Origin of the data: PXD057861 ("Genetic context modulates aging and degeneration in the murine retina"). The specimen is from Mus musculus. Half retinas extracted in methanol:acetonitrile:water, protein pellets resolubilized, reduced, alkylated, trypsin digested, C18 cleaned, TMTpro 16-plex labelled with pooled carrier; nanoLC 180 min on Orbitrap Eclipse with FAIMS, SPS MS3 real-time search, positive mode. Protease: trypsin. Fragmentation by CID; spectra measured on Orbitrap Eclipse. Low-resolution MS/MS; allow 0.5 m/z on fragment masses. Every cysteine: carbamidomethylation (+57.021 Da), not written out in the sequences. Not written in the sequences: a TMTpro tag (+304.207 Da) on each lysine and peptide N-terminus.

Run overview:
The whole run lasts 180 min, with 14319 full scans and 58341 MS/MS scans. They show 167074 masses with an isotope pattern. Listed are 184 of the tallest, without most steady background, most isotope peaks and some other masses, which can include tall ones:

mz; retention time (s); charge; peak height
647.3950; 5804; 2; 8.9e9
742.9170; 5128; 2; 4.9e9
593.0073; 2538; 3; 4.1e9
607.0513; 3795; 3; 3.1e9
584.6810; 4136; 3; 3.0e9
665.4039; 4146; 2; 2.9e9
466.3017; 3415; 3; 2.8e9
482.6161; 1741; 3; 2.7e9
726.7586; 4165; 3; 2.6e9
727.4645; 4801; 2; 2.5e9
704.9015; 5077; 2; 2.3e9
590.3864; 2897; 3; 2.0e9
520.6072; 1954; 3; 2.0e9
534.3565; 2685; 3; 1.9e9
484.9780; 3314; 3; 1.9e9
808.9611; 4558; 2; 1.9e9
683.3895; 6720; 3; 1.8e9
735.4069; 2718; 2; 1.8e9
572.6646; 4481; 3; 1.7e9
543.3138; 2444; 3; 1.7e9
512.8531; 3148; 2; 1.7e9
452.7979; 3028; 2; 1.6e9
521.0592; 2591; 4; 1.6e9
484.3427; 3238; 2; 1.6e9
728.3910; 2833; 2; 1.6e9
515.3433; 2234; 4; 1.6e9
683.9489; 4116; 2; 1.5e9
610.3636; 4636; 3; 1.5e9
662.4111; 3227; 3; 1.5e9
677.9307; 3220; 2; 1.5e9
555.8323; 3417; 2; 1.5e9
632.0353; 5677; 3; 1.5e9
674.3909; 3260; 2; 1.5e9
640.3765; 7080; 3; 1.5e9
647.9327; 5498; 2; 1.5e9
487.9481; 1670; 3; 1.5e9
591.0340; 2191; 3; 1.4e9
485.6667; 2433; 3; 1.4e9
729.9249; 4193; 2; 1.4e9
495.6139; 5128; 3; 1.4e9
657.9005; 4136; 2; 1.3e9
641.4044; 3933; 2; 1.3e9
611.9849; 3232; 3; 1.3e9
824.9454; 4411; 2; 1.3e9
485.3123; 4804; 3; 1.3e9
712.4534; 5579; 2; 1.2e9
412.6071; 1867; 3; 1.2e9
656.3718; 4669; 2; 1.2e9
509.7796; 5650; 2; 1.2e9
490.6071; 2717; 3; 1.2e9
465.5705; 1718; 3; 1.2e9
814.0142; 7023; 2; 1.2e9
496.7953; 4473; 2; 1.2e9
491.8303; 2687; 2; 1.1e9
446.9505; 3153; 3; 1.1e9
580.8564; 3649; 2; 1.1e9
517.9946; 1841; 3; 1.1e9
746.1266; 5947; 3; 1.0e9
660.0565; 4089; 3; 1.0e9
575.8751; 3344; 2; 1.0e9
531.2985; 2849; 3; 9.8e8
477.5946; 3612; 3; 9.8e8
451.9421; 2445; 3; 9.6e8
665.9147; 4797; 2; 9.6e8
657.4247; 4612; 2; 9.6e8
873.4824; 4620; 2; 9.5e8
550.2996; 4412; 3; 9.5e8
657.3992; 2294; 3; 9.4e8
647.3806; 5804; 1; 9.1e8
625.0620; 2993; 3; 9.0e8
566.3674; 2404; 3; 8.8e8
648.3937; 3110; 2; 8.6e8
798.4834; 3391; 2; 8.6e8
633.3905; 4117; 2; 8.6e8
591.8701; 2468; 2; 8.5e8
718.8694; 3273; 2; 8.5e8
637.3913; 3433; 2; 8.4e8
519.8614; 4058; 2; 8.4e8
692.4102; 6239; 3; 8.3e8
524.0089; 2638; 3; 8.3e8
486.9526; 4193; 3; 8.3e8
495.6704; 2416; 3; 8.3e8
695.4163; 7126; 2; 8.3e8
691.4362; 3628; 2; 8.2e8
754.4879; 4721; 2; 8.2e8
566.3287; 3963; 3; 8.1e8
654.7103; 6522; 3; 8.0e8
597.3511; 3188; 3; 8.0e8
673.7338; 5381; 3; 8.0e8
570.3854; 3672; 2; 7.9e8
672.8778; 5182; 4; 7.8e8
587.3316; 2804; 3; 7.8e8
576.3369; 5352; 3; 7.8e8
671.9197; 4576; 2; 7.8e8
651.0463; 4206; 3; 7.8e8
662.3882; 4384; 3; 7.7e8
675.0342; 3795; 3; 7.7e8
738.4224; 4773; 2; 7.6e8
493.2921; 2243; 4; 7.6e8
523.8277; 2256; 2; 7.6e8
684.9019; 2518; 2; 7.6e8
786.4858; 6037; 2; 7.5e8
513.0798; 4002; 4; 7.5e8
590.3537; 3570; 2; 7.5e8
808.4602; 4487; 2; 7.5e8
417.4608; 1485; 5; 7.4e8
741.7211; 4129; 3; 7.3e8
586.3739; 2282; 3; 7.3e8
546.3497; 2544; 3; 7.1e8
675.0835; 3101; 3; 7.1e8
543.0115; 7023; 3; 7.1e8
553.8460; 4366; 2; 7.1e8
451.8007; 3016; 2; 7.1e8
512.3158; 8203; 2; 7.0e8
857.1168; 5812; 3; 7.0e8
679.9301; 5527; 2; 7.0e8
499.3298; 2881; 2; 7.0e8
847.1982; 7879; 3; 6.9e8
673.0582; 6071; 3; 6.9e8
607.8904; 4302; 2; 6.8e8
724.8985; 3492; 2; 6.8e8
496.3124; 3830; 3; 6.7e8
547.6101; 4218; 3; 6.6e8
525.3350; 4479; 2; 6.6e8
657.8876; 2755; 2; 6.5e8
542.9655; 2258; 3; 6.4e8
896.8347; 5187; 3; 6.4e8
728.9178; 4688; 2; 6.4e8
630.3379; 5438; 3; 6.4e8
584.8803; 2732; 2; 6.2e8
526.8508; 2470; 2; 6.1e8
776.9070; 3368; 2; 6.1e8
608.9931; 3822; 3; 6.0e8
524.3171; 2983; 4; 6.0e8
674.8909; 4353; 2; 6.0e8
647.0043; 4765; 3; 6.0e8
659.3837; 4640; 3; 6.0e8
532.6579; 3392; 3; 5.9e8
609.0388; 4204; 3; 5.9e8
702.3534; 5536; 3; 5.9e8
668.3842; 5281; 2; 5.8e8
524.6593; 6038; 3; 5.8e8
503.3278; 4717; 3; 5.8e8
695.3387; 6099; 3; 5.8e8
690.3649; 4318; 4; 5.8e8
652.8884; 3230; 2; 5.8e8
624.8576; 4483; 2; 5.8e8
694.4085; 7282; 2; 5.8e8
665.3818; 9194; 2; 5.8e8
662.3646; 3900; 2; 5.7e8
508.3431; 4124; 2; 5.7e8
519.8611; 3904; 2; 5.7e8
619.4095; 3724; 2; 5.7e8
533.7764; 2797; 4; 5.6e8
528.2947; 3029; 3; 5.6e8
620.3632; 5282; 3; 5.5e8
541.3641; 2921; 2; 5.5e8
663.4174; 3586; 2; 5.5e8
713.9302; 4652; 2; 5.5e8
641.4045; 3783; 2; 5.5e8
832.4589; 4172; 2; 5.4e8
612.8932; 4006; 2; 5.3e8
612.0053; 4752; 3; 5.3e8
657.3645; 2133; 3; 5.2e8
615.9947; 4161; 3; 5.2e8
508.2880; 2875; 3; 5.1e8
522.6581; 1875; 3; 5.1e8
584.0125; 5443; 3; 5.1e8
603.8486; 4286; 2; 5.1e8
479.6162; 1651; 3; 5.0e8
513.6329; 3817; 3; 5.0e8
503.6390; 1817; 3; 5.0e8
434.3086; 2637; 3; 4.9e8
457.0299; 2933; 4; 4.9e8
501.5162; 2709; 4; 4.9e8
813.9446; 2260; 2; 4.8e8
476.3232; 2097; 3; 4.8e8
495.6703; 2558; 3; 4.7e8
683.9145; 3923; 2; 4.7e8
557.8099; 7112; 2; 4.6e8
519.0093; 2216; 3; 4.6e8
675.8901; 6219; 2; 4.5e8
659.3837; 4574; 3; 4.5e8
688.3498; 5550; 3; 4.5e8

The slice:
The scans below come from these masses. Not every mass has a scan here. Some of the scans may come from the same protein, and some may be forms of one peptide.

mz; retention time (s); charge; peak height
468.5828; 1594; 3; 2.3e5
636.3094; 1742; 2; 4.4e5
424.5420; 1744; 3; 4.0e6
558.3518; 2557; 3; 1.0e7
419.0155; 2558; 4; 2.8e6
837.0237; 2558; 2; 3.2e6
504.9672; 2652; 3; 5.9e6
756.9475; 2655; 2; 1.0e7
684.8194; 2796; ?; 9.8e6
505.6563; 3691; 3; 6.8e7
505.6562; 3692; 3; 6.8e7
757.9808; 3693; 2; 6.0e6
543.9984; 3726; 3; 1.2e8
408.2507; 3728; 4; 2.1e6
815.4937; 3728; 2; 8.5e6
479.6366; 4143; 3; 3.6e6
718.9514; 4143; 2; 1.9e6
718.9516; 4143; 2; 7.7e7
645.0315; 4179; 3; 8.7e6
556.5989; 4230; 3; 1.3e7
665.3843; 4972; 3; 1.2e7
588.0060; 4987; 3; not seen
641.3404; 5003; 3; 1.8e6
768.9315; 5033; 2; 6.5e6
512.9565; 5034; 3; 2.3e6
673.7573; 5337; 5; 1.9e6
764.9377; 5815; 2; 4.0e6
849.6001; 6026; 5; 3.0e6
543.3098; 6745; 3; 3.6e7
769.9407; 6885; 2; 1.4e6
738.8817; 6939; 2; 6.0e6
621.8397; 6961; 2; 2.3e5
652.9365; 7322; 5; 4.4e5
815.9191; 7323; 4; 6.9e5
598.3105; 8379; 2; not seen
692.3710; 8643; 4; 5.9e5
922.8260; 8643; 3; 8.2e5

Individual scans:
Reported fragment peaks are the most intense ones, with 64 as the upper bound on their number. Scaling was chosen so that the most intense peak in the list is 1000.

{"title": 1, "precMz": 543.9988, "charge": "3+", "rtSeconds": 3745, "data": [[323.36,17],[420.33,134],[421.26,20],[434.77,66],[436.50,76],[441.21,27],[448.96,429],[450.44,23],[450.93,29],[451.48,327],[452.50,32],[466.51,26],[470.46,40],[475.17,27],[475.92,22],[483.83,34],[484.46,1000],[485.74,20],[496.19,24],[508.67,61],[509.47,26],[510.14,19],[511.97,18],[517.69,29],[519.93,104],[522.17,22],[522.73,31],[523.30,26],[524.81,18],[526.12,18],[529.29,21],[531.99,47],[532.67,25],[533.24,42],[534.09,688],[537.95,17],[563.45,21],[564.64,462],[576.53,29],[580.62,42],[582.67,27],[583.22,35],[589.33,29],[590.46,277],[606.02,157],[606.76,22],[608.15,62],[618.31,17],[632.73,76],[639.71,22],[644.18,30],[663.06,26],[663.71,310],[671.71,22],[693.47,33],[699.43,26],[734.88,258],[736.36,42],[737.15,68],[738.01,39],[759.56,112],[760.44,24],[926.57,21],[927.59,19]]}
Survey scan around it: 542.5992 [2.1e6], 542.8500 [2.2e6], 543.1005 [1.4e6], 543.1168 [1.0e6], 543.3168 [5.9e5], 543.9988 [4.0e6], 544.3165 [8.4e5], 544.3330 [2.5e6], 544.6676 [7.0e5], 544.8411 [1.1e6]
Peaks accounted for: 484.46: b(6) 2+ | 534.09: b(7) 2+ | 564.64: y(2) | 448.96: b(5) 2+ | 451.48: y(1) | 663.71: y(3) | 590.46: b(8) 2+ | 734.88: y(4) | 606.02: y(8) 2+ | 420.33: b(1) | 759.56: b(4) | 436.50: y(5) 2+ | 452.50: y(1) isotope | 760.44: b(4) isotope | 421.26: b(1) isotope
Peptide: DLPEHAVLK
P(correct): 99%
Alternative assignments: n/a

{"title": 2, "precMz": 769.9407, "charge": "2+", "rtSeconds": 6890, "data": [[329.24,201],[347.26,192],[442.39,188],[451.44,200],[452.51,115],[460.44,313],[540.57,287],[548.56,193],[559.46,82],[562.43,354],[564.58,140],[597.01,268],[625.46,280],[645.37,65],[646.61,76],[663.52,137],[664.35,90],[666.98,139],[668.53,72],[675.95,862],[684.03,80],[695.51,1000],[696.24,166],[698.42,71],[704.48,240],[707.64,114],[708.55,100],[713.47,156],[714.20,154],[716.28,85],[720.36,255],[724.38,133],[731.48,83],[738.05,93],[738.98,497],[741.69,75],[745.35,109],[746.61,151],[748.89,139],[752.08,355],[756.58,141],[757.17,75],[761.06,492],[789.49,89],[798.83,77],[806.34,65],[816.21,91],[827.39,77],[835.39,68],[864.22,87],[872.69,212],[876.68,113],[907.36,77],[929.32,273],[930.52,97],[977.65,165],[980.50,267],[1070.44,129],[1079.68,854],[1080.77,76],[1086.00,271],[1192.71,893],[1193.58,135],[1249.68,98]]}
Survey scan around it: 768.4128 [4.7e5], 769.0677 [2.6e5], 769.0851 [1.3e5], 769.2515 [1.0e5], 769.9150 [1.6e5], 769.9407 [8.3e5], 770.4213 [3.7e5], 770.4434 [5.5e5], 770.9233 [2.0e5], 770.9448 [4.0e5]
Peaks accounted for: 1192.71: b(9) | 1079.68: b(8) | 761.06: parent-H2O 2+ | 562.43: b(3) | 460.44: y(5) | 980.50: b(7) | 720.36: b(5) | 704.48: y(7)-H2O | 329.24: y(4)-H2O | 347.26: y(4) | 977.65: y(10) | 663.52: b(4) | 1193.58: b(9) isotope | 876.68: y(9) | 1249.68: b(10) | 789.49: a(6) | 559.46: y(6) | 1080.77: b(8) isotope | 645.37: b(4)-H2O
Peptide: TGVTGPYVLGTGL
P(correct): 99%
Alternative assignments: n/a

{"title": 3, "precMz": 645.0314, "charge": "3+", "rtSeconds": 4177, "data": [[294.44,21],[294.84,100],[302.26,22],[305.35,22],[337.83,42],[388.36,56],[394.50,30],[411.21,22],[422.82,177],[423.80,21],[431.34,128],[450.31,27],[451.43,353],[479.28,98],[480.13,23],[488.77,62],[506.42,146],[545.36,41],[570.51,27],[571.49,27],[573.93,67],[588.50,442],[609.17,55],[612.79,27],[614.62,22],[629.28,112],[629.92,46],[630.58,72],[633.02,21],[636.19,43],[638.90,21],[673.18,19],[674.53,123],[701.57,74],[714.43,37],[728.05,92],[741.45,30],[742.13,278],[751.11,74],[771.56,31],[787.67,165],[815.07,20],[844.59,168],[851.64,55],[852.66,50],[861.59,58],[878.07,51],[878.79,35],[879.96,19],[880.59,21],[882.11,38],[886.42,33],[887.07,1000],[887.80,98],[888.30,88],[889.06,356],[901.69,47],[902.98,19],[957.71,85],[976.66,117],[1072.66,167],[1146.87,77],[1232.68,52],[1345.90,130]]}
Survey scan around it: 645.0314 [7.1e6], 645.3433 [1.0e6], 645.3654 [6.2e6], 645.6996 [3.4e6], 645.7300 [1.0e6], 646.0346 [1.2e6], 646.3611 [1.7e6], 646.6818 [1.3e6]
Peaks accounted for: 588.50: y(2) | 451.43: y(1) | 742.13: b(11) 2+ | 422.82: b(6) 2+ | 844.59: b(6) | 1072.66: b(8) or y(6)-NH3 | 787.67: b(5) | 506.42: b(2) | 1345.90: b(10) | 431.34: y(4) 2+ | 674.53: b(4) | 976.66: y(5) | 294.84: y(2) 2+ | 479.28: b(7) 2+ | 957.71: b(7) | 1146.87: y(7) | 701.57: y(3) | 630.58: y(8) 2+ | 573.93: y(7) 2+ | 861.59: y(4) | 1232.68: b(9) | 545.36: y(6) 2+ | 771.56: y(11) 2+ | 571.49: y(2)-NH3 | 570.51: y(2)-H2O
Peptide: SNPALGIDCLHK
P(correct): 99%
Alternative assignments: n/a

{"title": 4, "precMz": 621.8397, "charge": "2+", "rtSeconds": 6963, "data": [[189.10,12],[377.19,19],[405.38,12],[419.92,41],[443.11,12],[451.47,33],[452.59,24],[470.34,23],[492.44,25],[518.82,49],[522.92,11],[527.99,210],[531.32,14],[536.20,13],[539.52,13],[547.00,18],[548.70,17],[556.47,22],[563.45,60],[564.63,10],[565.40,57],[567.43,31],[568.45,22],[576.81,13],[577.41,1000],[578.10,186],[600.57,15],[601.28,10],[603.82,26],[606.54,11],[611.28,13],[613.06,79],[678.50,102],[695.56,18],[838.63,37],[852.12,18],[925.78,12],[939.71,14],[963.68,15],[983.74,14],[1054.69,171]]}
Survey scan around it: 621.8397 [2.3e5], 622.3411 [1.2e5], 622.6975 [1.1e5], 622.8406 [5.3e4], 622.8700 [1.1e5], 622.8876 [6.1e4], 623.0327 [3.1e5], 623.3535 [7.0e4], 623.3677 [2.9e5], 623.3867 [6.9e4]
Peaks accounted for: 1054.69: b(6) | 678.50: b(3) or y(6) | 613.06: parent-H2O 2+ | 838.63: b(4)
Peptide: FLICTDVA
P(correct): 99%
Alternative assignments: n/a

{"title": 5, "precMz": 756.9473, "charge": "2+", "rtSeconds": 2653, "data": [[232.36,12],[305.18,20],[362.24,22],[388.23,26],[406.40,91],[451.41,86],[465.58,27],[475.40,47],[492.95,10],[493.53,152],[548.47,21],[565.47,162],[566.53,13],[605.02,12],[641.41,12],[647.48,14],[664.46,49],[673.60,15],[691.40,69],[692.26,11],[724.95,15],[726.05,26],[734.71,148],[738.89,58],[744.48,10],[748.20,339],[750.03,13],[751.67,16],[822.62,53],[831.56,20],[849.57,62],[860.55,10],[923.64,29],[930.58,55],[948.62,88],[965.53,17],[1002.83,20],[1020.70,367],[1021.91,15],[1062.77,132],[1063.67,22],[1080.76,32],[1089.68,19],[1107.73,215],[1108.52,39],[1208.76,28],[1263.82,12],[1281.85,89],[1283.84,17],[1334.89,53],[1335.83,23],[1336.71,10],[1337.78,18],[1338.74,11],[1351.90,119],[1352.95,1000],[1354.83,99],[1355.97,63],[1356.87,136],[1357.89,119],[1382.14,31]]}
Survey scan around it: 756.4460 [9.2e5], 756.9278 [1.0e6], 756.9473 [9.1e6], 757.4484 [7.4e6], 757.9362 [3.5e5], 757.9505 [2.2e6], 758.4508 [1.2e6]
Peaks accounted for: 1020.70: y(7) | 748.20: parent-H2O 2+ | 1107.73: y(8) | 565.47: y(2) | 493.53: b(2) | 1062.77: b(8) | 406.40: b(1) | 948.62: b(7) | 451.41: y(1) | 691.40: b(4) | 849.57: b(6) | 930.58: b(7)-H2O | 822.62: y(5) | 664.46: y(3) | 475.40: b(2)-H2O | 923.64: y(6) | 1063.67: b(8) isotope | 548.47: y(2)-NH3 | 1002.83: y(7)-H2O | 831.56: b(6)-H2O | 566.53: y(2) isotope | 692.26: b(4) isotope | 744.48: b(5)-H2O
Peptide: TSPTASVNK
P(correct): 99%
Alternative assignments: n/a

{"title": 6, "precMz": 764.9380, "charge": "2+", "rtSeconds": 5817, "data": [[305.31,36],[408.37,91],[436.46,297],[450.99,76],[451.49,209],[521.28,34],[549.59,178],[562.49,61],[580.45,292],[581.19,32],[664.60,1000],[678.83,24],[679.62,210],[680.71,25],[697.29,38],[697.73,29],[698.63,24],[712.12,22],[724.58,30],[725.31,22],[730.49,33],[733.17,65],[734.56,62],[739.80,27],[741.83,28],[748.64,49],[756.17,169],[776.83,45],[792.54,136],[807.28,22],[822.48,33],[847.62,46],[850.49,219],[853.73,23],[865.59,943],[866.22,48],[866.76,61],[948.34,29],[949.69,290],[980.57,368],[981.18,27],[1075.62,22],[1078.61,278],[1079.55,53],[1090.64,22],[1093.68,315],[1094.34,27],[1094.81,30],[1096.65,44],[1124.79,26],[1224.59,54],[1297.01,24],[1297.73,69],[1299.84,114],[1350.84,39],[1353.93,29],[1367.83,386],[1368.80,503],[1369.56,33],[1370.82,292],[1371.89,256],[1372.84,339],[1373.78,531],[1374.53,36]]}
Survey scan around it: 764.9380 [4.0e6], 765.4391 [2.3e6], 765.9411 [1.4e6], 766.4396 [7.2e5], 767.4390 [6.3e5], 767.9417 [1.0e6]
Peaks accounted for: 664.60: b(3) | 865.59: y(4) | 980.57: y(5) | 1093.68: y(6) | 436.46: b(1) | 580.45: y(2) | 949.69: b(5) | 1078.61: b(6) | 850.49: b(4) | 679.62: y(3) | 451.49: y(1) | 549.59: b(2) | 756.17: parent-H2O 2+ | 408.37: a(1) | 562.49: y(2)-H2O | 1079.55: b(6) isotope | 847.62: y(4)-H2O | 521.28: a(2) | 822.48: a(4) | 680.71: y(3) isotope | 1075.62: y(6)-H2O
Peptide: MIDWVEK
P(correct): 99%
Alternative assignments: n/a

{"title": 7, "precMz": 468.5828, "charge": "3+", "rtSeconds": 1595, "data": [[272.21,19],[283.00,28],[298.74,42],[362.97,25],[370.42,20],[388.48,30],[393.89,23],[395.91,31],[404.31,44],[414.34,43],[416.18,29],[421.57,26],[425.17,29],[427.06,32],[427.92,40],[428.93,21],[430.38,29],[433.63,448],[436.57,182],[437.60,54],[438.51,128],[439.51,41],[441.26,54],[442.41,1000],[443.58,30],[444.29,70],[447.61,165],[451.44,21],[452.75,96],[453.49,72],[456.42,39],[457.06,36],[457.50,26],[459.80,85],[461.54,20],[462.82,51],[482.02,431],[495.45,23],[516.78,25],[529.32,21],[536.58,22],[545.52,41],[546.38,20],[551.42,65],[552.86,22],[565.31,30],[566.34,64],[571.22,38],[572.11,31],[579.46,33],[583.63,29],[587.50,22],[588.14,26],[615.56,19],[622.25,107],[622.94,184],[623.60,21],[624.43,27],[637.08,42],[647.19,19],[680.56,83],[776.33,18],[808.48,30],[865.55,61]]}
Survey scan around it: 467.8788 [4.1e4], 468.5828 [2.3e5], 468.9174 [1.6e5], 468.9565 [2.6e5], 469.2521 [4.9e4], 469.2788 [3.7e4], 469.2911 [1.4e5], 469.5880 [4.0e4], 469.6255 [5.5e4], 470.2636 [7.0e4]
Peaks accounted for: 442.41: b(1) | 433.63: y(7) 2+ | 482.02: y(8) 2+ | 680.56: y(5) | 551.42: y(4) | 865.55: y(7) | 808.48: y(6) | 443.58: b(1) isotope | 388.48: y(3)
Peptide: HPGQEYNVR
P(correct): 98%
Alternative assignments: n/a

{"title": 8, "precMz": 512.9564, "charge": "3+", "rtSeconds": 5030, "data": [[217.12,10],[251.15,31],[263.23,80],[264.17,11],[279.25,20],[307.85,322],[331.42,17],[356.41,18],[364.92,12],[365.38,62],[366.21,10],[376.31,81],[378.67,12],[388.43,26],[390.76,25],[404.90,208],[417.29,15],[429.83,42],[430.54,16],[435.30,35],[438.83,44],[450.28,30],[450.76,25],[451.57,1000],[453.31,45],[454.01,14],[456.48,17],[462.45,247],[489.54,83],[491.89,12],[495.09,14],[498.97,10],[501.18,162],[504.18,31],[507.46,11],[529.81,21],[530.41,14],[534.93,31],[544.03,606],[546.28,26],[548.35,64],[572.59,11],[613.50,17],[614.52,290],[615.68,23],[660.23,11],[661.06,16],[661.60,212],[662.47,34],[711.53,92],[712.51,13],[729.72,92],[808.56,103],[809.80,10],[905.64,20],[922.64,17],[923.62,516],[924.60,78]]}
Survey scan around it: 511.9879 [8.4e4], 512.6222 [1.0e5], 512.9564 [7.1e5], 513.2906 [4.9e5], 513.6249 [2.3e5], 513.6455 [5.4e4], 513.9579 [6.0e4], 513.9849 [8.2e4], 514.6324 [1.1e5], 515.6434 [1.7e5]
Peaks accounted for: 451.57: y(1) | 544.03: b(7) 2+ | 923.62: b(6) | 307.85: y(2) 2+ | 614.52: y(2) | 462.45: b(6) 2+ | 661.60: b(4) | 404.90: b(5) 2+ | 808.56: b(5) | 729.72: y(3) | 711.53: y(3)-H2O | 489.54: b(2) | 376.31: b(1) | 924.60: b(6) isotope | 365.38: y(3) 2+ | 438.83: y(4) 2+ | 662.47: b(4) isotope | 534.93: b(7)-H2O 2+ | 615.68: y(2) isotope | 712.51: y(3)-H2O isotope
Peptide: ALGDFDYK
P(correct): 99%
Alternative assignments: n/a

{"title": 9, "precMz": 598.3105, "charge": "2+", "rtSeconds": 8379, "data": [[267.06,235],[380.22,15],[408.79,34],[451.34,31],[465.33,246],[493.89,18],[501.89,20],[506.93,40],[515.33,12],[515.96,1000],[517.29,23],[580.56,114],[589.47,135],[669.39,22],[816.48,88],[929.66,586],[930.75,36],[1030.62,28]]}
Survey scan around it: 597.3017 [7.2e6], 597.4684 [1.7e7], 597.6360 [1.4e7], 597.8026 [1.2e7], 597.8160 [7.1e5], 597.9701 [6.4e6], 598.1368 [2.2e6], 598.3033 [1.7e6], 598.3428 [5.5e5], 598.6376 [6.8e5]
Peaks accounted for: 929.66: b(5) | 267.06: y(2) | 589.47: parent-H2O 2+ | 816.48: b(4) | 930.75: b(5) isotope | 1030.62: b(6) | 380.22: y(3)
Peptide: GFCFITF
P(correct): 99%
Alternative assignments: n/a

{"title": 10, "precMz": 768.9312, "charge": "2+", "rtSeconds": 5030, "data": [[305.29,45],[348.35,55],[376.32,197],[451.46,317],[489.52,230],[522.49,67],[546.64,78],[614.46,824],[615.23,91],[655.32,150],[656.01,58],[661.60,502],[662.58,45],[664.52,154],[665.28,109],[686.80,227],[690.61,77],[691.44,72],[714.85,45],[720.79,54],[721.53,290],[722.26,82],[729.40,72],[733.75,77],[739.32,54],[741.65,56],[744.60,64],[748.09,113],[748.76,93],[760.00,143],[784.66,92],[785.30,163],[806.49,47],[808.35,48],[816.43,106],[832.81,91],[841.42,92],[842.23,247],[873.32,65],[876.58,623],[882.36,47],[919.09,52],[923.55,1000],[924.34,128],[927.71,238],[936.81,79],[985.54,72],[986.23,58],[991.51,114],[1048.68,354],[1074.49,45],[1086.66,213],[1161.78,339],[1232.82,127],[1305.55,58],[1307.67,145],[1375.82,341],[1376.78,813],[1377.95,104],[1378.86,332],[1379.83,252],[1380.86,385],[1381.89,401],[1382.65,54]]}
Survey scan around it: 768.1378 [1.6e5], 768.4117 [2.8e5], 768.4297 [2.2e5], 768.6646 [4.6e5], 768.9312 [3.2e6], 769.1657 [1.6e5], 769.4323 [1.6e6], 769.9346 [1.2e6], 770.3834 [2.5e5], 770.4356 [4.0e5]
Same neutral mass as scan 8, at another charge and at about the same time. Shared peaks include scan 8's b(1), b(2), b(4), b(6), y(1), y(2) and y(3).
Peaks accounted for: 923.55: b(6) | 614.46: y(2) | 876.58: y(4) | 661.60: b(4) | 1048.68: y(6) | 1161.78: y(7) | 451.46: y(1) | 489.52: b(2) | 1086.66: b(7) | 376.32: b(1) | 760.00: parent-H2O 2+ | 991.51: y(5) | 546.64: b(3) | 729.40: y(3) | 348.35: a(1) | 662.58: b(4) isotope
Peptide: ALGDFDYK
P(correct): 99%
Alternative assignments: n/a

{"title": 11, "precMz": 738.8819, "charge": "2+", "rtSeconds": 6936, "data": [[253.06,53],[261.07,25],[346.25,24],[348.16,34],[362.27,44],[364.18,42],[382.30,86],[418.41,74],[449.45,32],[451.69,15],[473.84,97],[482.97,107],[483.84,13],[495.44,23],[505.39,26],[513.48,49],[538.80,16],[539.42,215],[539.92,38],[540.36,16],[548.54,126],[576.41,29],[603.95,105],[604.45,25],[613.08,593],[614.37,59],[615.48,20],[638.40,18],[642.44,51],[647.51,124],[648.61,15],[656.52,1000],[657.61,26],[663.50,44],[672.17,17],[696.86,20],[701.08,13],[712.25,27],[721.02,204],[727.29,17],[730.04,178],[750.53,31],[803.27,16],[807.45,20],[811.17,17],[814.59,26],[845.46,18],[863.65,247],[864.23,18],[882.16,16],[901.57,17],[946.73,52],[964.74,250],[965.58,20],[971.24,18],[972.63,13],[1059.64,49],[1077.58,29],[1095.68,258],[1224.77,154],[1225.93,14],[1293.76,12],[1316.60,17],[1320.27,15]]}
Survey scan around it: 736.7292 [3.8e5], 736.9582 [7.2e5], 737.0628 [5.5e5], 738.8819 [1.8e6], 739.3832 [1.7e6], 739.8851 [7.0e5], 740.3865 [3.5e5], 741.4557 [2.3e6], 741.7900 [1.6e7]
Peaks accounted for: 1095.68: b(8) | 964.74: b(7) | 863.65: b(6) | 730.04: parent-H2O 2+ | 1224.77: b(9) | 548.54: a(3) | 382.30: y(3) | 418.41: b(1) | 614.37: y(5) | 946.73: b(7)-H2O | 1059.64: y(10) | 513.48: y(4) | 663.50: b(4) | 364.18: y(3)-H2O | 750.53: b(5) | 1077.58: b(8)-H2O | 576.41: b(3) | 814.59: y(7) | 505.39: b(2) | 495.44: y(4)-H2O | 965.58: b(7) isotope | 615.48: y(5) isotope | 1225.93: b(9) isotope | 1293.76: b(10)-H2O
Peptide: LSASSLTMESF
P(correct): 99%
Alternative assignments: n/a

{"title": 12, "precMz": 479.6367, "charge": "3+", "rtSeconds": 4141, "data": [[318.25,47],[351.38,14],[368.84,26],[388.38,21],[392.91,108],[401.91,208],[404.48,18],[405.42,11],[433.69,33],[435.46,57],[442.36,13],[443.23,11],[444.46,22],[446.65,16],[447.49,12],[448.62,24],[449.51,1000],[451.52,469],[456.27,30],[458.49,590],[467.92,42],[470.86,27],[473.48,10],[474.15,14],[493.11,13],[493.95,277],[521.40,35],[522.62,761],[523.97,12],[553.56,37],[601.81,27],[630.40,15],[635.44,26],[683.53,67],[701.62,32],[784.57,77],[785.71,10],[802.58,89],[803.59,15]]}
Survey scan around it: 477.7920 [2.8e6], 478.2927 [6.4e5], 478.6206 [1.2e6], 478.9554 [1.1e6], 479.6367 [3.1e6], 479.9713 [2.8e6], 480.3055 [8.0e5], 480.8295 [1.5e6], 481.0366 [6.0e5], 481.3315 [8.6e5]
Peaks accounted for: 449.51: b(6)-H2O 2+ | 522.62: y(2) | 458.49: b(6) 2+ | 451.52: y(1) | 493.95: b(7) 2+ | 401.91: b(5) 2+ | 392.91: b(5)-H2O 2+ | 802.58: b(5) | 683.53: b(4)-H2O | 701.62: b(4) | 635.44: y(3) | 368.84: y(4) 2+ | 803.59: b(5) isotope
Peptide: VPEATLAK
P(correct): 99%
Alternative assignments: n/a

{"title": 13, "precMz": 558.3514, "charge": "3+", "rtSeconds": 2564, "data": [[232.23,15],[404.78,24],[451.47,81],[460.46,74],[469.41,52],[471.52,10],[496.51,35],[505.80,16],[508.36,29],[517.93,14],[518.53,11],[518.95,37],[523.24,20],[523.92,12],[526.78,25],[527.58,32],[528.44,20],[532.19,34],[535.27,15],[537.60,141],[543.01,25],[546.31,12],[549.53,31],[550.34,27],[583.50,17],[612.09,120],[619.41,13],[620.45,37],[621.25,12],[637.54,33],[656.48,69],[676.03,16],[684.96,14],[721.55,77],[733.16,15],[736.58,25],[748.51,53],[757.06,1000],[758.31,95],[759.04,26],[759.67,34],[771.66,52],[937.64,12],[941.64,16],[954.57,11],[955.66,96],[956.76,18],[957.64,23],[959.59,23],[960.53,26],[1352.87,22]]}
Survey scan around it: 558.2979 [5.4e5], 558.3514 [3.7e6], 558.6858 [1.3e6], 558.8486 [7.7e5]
Peaks accounted for: 612.09: b(6) 2+ | 451.47: y(1) | 620.45: y(3)-NH3 | 518.95: b(4) 2+ | 637.54: y(3) | 508.36: y(2) | 736.58: y(4) | 621.25: y(3)-NH3 isotope
Peptide: KAEVEGK
P(correct): 99%
Alternative assignments: n/a

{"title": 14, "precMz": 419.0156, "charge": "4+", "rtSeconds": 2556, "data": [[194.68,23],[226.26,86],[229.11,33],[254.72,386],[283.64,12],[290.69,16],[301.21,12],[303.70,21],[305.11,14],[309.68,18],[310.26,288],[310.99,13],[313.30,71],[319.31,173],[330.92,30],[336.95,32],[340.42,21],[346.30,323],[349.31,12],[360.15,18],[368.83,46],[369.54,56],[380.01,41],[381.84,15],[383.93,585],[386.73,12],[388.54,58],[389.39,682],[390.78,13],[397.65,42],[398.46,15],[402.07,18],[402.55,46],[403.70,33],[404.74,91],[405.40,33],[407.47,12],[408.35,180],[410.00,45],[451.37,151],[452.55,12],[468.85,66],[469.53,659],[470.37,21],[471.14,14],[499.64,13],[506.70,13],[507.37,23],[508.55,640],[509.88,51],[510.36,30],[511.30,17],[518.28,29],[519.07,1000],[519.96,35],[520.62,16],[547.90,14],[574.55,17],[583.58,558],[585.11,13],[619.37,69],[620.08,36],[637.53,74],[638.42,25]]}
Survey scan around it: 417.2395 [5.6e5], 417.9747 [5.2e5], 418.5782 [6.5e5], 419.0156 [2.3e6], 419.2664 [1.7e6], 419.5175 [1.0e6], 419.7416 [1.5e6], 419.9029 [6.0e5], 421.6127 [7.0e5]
The same neutral mass as scan 13, in a different charge state and at about the same time. Shared peaks include that scan's b(4) 2+, y(1), y(2) and y(3).
Peaks accounted for: 519.07: b(4) 2+ | 508.55: y(2) | 583.58: b(5) 2+ | 254.72: y(2) 2+ | 319.31: y(3) 2+ | 451.37: y(1) | 404.74: b(2) 2+ | 226.26: y(1) 2+ | 637.53: y(3) | 468.85: y(6) 2+ | 368.83: y(4) 2+ | 638.42: y(3) isotope | 452.55: y(1) isotope
Peptide: KAEVEGK
P(correct): 99%
Alternative assignments: n/a

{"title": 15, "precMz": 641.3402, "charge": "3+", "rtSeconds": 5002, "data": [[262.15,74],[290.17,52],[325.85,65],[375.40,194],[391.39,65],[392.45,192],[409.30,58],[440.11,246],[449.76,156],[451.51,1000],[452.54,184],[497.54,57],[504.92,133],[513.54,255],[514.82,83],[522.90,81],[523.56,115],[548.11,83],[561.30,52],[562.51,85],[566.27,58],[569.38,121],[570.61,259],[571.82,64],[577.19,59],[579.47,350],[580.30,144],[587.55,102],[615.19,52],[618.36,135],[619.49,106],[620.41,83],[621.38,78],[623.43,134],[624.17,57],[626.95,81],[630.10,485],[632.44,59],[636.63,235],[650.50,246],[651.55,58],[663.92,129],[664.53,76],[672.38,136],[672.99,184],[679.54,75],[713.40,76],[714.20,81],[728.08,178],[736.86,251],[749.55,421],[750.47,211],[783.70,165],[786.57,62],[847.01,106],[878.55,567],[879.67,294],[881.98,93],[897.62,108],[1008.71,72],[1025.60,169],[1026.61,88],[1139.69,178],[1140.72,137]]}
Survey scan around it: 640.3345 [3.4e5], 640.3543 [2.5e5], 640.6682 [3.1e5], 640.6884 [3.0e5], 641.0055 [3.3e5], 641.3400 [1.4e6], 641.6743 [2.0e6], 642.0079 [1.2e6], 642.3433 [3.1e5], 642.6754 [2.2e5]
Peaks accounted for: 451.51: y(1) | 878.55: b(5) | 749.55: b(4) | 579.47: b(2) or y(2) | 879.67: b(5) isotope | 570.61: b(7) 2+ | 513.54: b(6) 2+ | 650.50: b(3) | 440.11: b(5) 2+ | 636.63: y(3) | 750.47: b(4) isotope | 392.45: y(4) 2+ | 452.54: y(1) isotope | 1139.69: b(7) | 1025.60: b(6) | 783.70: y(4) | 449.76: y(5) 2+ | 1140.72: b(7) isotope | 672.38: b(9) 2+ or y(9) 2+ | 897.62: y(5) | 587.55: y(7) 2+ | 1026.61: b(6) isotope | 562.51: y(2)-NH3 or b(2)-NH3 | 522.90: y(6) 2+ | 1008.71: b(6)-NH3 | 391.39: a(1) | 325.85: b(3) 2+ | 632.44: b(3)-H2O | 651.55: b(3) isotope
Peptide: NCAVEFNFGQK
P(correct): 99%
Alternative assignments: n/a

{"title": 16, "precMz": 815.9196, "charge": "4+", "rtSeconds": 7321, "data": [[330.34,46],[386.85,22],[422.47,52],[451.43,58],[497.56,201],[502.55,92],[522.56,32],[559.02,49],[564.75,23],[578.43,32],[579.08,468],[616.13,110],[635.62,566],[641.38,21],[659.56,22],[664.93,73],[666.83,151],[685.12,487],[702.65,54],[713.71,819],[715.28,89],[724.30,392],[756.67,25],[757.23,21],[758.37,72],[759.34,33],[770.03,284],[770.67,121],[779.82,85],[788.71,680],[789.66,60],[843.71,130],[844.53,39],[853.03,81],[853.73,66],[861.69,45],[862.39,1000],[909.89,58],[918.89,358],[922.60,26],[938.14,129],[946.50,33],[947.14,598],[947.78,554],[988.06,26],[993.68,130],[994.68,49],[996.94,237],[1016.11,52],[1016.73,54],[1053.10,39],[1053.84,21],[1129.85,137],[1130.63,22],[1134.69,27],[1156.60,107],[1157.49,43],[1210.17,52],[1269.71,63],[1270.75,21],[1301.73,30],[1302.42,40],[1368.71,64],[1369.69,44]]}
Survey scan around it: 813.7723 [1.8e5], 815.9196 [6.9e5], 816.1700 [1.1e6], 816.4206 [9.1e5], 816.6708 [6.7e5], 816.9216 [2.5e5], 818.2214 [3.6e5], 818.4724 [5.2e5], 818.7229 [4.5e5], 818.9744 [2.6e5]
Peaks accounted for: 862.39: y(12) 2+ | 713.71: b(10) 2+ | 788.71: y(11) 2+ | 947.14: y(14) 2+ | 635.62: b(8) 2+ | 685.12: b(9) 2+ | 579.08: b(7) 2+ | 724.30: y(10) 2+ | 918.89: y(13) 2+ | 770.03: b(11) 2+ | 996.94: y(15) 2+ | 497.56: b(6) 2+ | 666.83: y(9) 2+ | 1129.85: b(17) 2+ | 843.71: y(5) or b(12) 2+ | 993.68: b(6) | 938.14: y(14)-H2O 2+ or y(22)-NH3 3+ | 616.13: y(8) 2+ | 1156.60: b(7) | 502.55: y(6) 2+ | 779.82: y(11)-H2O 2+ | 853.03: y(12)-H2O 2+ | 1368.71: b(9) | 1269.71: b(8) | 451.43: y(1) | 422.47: y(5) 2+ | 1016.11: b(15) 2+ | 559.02: y(7) 2+ | 994.68: b(6) isotope | 330.34: y(3) 2+ | 1369.69: b(9) isotope | 1157.49: b(7) isotope | 1053.10: y(16) 2+ | 522.56: y(2) | 1301.73: b(20) 2+ | 1134.69: y(17) 2+ | 922.60: b(5) | 659.56: y(3) | 386.85: y(4) 2+ | 1270.75: b(8) isotope
Peptide: QEACEAYLVGLFEDTNLCAIHAK
P(correct): 99%
Alternative assignments: n/a

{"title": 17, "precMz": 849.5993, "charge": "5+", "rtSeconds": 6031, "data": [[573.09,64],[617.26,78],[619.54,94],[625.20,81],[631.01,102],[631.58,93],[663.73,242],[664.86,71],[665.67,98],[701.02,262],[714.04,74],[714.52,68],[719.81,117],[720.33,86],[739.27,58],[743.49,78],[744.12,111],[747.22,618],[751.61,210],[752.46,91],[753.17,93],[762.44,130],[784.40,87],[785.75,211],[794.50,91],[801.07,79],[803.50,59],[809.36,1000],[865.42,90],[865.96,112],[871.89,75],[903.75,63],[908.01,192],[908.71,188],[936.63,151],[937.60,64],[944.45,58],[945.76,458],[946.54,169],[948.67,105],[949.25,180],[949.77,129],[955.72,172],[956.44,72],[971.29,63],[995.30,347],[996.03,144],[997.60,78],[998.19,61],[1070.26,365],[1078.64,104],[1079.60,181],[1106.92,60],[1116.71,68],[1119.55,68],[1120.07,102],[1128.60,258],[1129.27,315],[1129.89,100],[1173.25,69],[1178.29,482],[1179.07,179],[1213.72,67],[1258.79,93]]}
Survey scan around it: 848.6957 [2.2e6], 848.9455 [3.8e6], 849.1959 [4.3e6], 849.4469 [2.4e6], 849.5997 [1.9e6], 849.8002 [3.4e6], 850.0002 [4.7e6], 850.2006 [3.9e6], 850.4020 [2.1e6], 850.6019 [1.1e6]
Peaks accounted for: 809.36: y(10) 2+ | 1178.29: b(18) 2+ | 945.76: y(12) 2+ | 1070.26: b(16)-H2O 2+ | 995.30: y(13) 2+ | 701.02: y(8) 2+ | 1128.60: b(17) 2+ | 751.61: y(9) 2+ | 619.54: y(7) 2+ | 794.50: b(5)-NH3 | 865.42: y(11) 2+ | 617.26: b(3) | 1119.55: b(17)-H2O 2+ | 714.52: b(4)
Peptide: SPQPPVEEEDEHFDDTVVCLDTYNCDLHFK
P(correct): 90%
Alternative assignments: n/a

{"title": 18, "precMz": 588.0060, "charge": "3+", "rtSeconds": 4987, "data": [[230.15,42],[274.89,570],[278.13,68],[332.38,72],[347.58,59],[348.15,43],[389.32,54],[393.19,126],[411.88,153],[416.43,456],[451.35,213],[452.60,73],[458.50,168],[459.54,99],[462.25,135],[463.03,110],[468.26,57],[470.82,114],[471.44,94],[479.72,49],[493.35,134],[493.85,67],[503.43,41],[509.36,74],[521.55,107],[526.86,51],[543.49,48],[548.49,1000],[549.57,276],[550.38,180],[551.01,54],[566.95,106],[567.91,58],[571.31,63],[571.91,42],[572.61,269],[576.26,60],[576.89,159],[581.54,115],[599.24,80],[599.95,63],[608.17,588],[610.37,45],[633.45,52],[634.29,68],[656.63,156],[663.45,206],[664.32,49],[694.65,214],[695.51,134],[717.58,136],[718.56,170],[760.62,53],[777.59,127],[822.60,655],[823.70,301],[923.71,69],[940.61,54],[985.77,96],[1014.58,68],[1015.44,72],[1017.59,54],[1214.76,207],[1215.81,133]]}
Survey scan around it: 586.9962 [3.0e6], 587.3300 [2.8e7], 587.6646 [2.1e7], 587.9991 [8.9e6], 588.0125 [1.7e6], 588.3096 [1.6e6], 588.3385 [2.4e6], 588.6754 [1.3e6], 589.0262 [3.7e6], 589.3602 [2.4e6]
Peaks accounted for: 548.49: y(2) | 822.60: b(4) | 608.17: b(7) 2+ | 274.89: y(2) 2+ | 823.70: b(4) isotope | 549.57: y(2) isotope | 694.65: b(3) | 451.35: y(1) | 1214.76: b(7) | 663.45: y(3) | 656.63: b(8) 2+ | 411.88: b(4) 2+ | 493.35: b(5) 2+ | 1215.81: b(7) isotope | 777.59: y(4) | 581.54: b(2) | 470.82: y(5) 2+ | 985.77: b(5) | 332.38: y(3) 2+ | 468.26: b(1) | 940.61: y(5) | 389.32: y(4) 2+ | 664.32: y(3) isotope
Peptide: YLLQYNDPK
P(correct): 99%
Alternative assignments: n/a

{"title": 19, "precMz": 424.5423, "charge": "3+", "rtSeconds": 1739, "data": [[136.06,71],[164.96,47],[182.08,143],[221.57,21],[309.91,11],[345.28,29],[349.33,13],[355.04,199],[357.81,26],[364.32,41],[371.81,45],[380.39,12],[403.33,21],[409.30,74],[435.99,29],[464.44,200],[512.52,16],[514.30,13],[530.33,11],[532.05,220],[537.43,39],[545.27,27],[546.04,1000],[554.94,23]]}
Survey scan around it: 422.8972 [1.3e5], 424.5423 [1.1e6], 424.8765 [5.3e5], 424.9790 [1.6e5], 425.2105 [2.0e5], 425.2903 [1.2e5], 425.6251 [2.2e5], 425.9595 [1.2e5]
Peaks accounted for: 546.04: b(6) 2+ | 464.44: b(5) 2+ | 182.08: y(1) | 136.06: Y immonium | 371.81: b(3) 2+ | 435.99: b(4) 2+ | 345.28: y(2) | 530.33: y(4)
Peptide: HYHQGYY
P(correct): 99%
Alternative assignments: n/a

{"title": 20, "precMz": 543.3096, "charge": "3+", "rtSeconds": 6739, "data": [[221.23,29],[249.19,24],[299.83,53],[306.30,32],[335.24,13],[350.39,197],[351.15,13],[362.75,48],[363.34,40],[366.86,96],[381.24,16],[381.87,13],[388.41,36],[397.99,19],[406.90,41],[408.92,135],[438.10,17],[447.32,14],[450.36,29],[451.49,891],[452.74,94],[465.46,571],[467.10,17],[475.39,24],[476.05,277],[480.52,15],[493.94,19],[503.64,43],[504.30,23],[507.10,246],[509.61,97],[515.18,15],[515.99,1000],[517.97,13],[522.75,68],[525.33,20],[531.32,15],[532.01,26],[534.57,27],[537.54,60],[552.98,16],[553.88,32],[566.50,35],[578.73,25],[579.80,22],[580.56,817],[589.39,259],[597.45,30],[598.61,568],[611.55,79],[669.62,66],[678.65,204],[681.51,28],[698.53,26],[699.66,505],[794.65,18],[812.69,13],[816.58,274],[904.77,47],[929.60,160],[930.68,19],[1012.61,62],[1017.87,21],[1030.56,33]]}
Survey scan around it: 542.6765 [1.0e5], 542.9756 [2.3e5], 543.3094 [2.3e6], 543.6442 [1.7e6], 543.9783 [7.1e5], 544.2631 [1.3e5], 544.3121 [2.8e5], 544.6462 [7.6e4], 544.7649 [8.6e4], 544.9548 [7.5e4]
Against scan 9, the neutral mass is about 432.30 Da heavier. Recurring here: that scan's b(4) and b(5). Moved by the same mass: that scan's y(2) to 699.66 (y(3) here), y(3) to 812.69 (y(4) here).
Peaks accounted for: 515.99: b(6) 2+ | 451.49: y(1) | 580.56: y(2)-H2O or b(7)-H2O 2+ | 465.46: b(5) 2+ | 598.61: y(2) | 699.66: y(3) | 816.58: b(4) | 589.39: b(7) 2+ | 507.10: b(6)-H2O 2+ | 350.39: y(3) 2+ | 929.60: b(5) | 408.92: b(4) 2+ | 509.61: b(2) | 669.62: b(3) | 406.90: y(4) 2+ | 930.68: b(5) isotope | 812.69: y(4)
Peptide: GFCFITFK
P(correct): 99%
Alternative assignments: n/a

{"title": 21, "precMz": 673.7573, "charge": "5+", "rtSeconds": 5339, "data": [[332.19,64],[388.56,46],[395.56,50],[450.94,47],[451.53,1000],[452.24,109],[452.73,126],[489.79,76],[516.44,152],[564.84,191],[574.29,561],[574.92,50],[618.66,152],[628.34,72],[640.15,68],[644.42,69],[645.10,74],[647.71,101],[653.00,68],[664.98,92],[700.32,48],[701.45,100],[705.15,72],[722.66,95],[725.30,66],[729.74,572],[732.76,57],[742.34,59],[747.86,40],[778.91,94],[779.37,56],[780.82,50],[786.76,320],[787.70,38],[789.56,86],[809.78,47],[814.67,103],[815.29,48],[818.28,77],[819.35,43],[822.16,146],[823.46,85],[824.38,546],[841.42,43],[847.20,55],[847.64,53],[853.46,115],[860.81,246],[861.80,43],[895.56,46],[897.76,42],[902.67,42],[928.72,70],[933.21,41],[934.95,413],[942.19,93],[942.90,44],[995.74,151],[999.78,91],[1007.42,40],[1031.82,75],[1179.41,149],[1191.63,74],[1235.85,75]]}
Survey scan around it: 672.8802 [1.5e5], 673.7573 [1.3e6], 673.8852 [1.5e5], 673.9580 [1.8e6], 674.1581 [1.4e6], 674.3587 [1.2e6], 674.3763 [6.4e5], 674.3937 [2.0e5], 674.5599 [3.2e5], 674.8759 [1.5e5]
Peaks accounted for: 451.53: y(1) | 860.81: b(9) 2+ | 516.44: b(6) 2+ | 1179.41: b(14) 2+ | 822.16: y(15) 3+ | 814.67: y(11)-H2O 2+ | 647.71: a(3) | 778.91: y(14) 3+ | 942.19: b(10) 2+ | 999.78: b(11) 2+ | 789.56: b(4) | 823.46: y(11) 2+ | 1031.82: b(6) | 895.56: y(5) | 902.67: b(5)
Peptide: QLENLEQQKYDDEDISEDIK
P(correct): 99%
Alternative assignments: n/a

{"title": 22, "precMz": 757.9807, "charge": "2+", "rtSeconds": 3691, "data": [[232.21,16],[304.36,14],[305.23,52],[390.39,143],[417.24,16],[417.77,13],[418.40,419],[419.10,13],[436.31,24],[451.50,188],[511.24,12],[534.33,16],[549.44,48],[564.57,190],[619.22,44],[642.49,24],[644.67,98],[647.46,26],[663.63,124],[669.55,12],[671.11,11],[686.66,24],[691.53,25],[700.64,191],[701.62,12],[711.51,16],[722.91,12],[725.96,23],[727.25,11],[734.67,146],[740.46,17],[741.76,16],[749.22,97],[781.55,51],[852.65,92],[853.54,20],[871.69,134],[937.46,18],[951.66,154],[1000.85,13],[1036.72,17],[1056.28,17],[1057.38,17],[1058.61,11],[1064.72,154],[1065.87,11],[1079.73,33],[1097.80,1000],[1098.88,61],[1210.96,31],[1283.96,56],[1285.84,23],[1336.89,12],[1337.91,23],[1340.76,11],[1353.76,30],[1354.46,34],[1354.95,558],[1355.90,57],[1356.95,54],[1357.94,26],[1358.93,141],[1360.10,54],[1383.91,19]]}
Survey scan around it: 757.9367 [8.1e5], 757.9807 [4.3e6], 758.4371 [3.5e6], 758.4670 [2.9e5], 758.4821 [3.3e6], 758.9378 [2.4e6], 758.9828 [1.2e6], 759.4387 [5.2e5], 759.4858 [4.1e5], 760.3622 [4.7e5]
Relative to scan 1, the neutral mass is about 115.03 Da lighter. The peaks in common include scan 1's y(1), y(2), y(3), y(4) and y(5) 2+. Moved by the same mass: that scan's b(4) to 644.67 (b(3) here).
Peaks accounted for: 1097.80: y(7) | 418.40: b(1) | 564.57: y(2) | 451.50: y(1) | 1064.72: b(7) | 951.66: b(6) | 734.67: y(4) | 390.39: a(1) | 871.69: y(5) | 663.63: y(3) | 644.67: b(3) | 749.22: parent-H2O 2+ | 852.65: b(5) | 1098.88: y(7) isotope | 781.55: b(4) | 549.44: y(7) 2+ | 1079.73: y(7)-H2O | 436.31: y(5) 2+ | 853.54: b(5) isotope | 1065.87: b(7) isotope
Peptide: LPEHAVLK
P(correct): 99%
Alternative assignments: n/a

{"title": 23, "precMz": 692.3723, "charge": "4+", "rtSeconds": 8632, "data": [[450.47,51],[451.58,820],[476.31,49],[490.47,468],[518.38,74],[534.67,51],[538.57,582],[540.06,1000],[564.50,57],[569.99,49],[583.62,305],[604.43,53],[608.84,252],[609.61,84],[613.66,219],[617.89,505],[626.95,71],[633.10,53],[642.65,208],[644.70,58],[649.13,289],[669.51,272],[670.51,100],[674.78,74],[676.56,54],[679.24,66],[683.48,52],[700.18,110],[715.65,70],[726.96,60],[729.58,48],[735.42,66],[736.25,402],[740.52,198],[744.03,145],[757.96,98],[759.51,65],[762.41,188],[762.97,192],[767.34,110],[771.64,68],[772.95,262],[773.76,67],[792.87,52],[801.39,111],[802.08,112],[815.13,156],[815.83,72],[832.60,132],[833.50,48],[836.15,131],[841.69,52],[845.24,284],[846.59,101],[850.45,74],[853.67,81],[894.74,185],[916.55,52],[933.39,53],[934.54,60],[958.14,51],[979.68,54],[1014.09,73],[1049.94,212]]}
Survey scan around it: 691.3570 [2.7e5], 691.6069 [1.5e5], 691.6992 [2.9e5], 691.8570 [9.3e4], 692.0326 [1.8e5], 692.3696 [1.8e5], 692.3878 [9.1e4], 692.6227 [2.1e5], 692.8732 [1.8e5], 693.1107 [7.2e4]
Peaks accounted for: 540.06: b(7) 2+ | 451.58: y(1) | 538.57: y(2) | 490.47: a(2) | 736.25: b(11) 2+ | 583.62: b(8) 2+ | 649.13: y(10) 2+ | 845.24: y(14) 2+ | 669.51: y(3) | 613.66: y(9) 2+ | 1049.94: b(18) 2+ | 740.52: y(4) | 894.74: y(15) 2+ | 815.13: b(13) 2+ | 832.60: b(5) | 670.51: y(3) isotope | 757.96: y(12) 2+ | 853.67: y(5) | 518.38: b(2) | 771.64: b(12) 2+ | 979.68: b(6) | 833.50: b(5) isotope
Peptide: NVVSQFVSSMSASADVLAMSK
P(correct): 99%
Alternative assignments: n/a

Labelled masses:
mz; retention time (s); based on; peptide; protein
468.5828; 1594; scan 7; HPGQEYNVR; Csnk2a1
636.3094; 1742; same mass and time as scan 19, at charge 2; HYHQGYY; Hnrnpu
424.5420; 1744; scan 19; HYHQGYY; Hnrnpu
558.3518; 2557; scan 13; KAEVEGK; Hnrnpu
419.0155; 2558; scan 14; KAEVEGK; Hnrnpu
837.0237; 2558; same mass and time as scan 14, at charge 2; KAEVEGK; Hnrnpu
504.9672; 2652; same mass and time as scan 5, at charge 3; TSPTASVNK; Fam169a
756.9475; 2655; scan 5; TSPTASVNK; Fam169a
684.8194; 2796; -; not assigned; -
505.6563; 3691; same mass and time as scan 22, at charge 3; LPEHAVLK; Hnrnpu
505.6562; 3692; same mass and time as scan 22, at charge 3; LPEHAVLK; Hnrnpu
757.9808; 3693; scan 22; LPEHAVLK; Hnrnpu
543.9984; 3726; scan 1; DLPEHAVLK; Hnrnpu
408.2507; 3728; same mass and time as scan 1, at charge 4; DLPEHAVLK; Hnrnpu
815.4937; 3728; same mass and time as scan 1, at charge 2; DLPEHAVLK; Hnrnpu
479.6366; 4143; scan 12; VPEATLAK; Fam169a
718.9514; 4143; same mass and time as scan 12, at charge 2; VPEATLAK; Fam169a
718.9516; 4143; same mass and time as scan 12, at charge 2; VPEATLAK; Fam169a
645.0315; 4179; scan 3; SNPALGIDCLHK; Cct5
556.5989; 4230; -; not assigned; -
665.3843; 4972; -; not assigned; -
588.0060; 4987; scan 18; YLLQYNDPK; Ndufb4
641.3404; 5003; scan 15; NCAVEFNFGQK; Hnrnpu
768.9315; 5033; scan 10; ALGDFDYK; Ppm1a
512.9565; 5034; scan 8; ALGDFDYK; Ppm1a
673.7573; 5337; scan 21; QLENLEQQKYDDEDISEDIK; Atp6v1h
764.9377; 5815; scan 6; MIDWVEK; Atp5pb
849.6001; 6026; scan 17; SPQPPVEEEDEHFDDTVVCLDTYNCDLHFK; Hnrnpu
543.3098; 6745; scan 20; GFCFITFK; Hnrnpd
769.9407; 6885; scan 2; TGVTGPYVLGTGL; Atp5pb
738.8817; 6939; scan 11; LSASSLTMESF; Hnrnpu
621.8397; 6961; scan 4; FLICTDVA; Ddx1
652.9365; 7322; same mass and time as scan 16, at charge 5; QEACEAYLVGLFEDTNLCAIHAK; H3c1
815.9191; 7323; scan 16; QEACEAYLVGLFEDTNLCAIHAK; H3c1
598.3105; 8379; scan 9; GFCFITF; Hnrnpd
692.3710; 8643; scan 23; NVVSQFVSSMSASADVLAMSK; Uqcrfs1
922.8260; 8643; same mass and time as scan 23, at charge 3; NVVSQFVSSMSASADVLAMSK; Uqcrfs1

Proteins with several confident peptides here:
- Scans 1, 11, 13, 14, 15, 17, 19 and 22: 7 peptides of Heterogeneous nuclear ribonucleoprotein U (Hnrnpu, Q8VEK3). These scans cover residues 247-276, 282-292, 428-438, 596-611 and 794-800 of its 800 residues.
- Scans 2 and 6: 2 peptides of ATP synthase peripheral stalk subunit b, mitochondrial (Atp5pb, Q9CQQ7). These scans cover residues 71-83 and 215-221 of its 256 residues.
- Scans 5 and 12: 2 peptides of Soluble lamin-associated protein of 75 kDa (Fam169a, Q5XG69). These scans cover residues 358-366 and 478-485 of its 665 residues.
- Scans 9 and 20: 2 peptides of Heterogeneous nuclear ribonucleoprotein D0 (Hnrnpd, Q60668). These scans cover residues 224-231 of its 355 residues.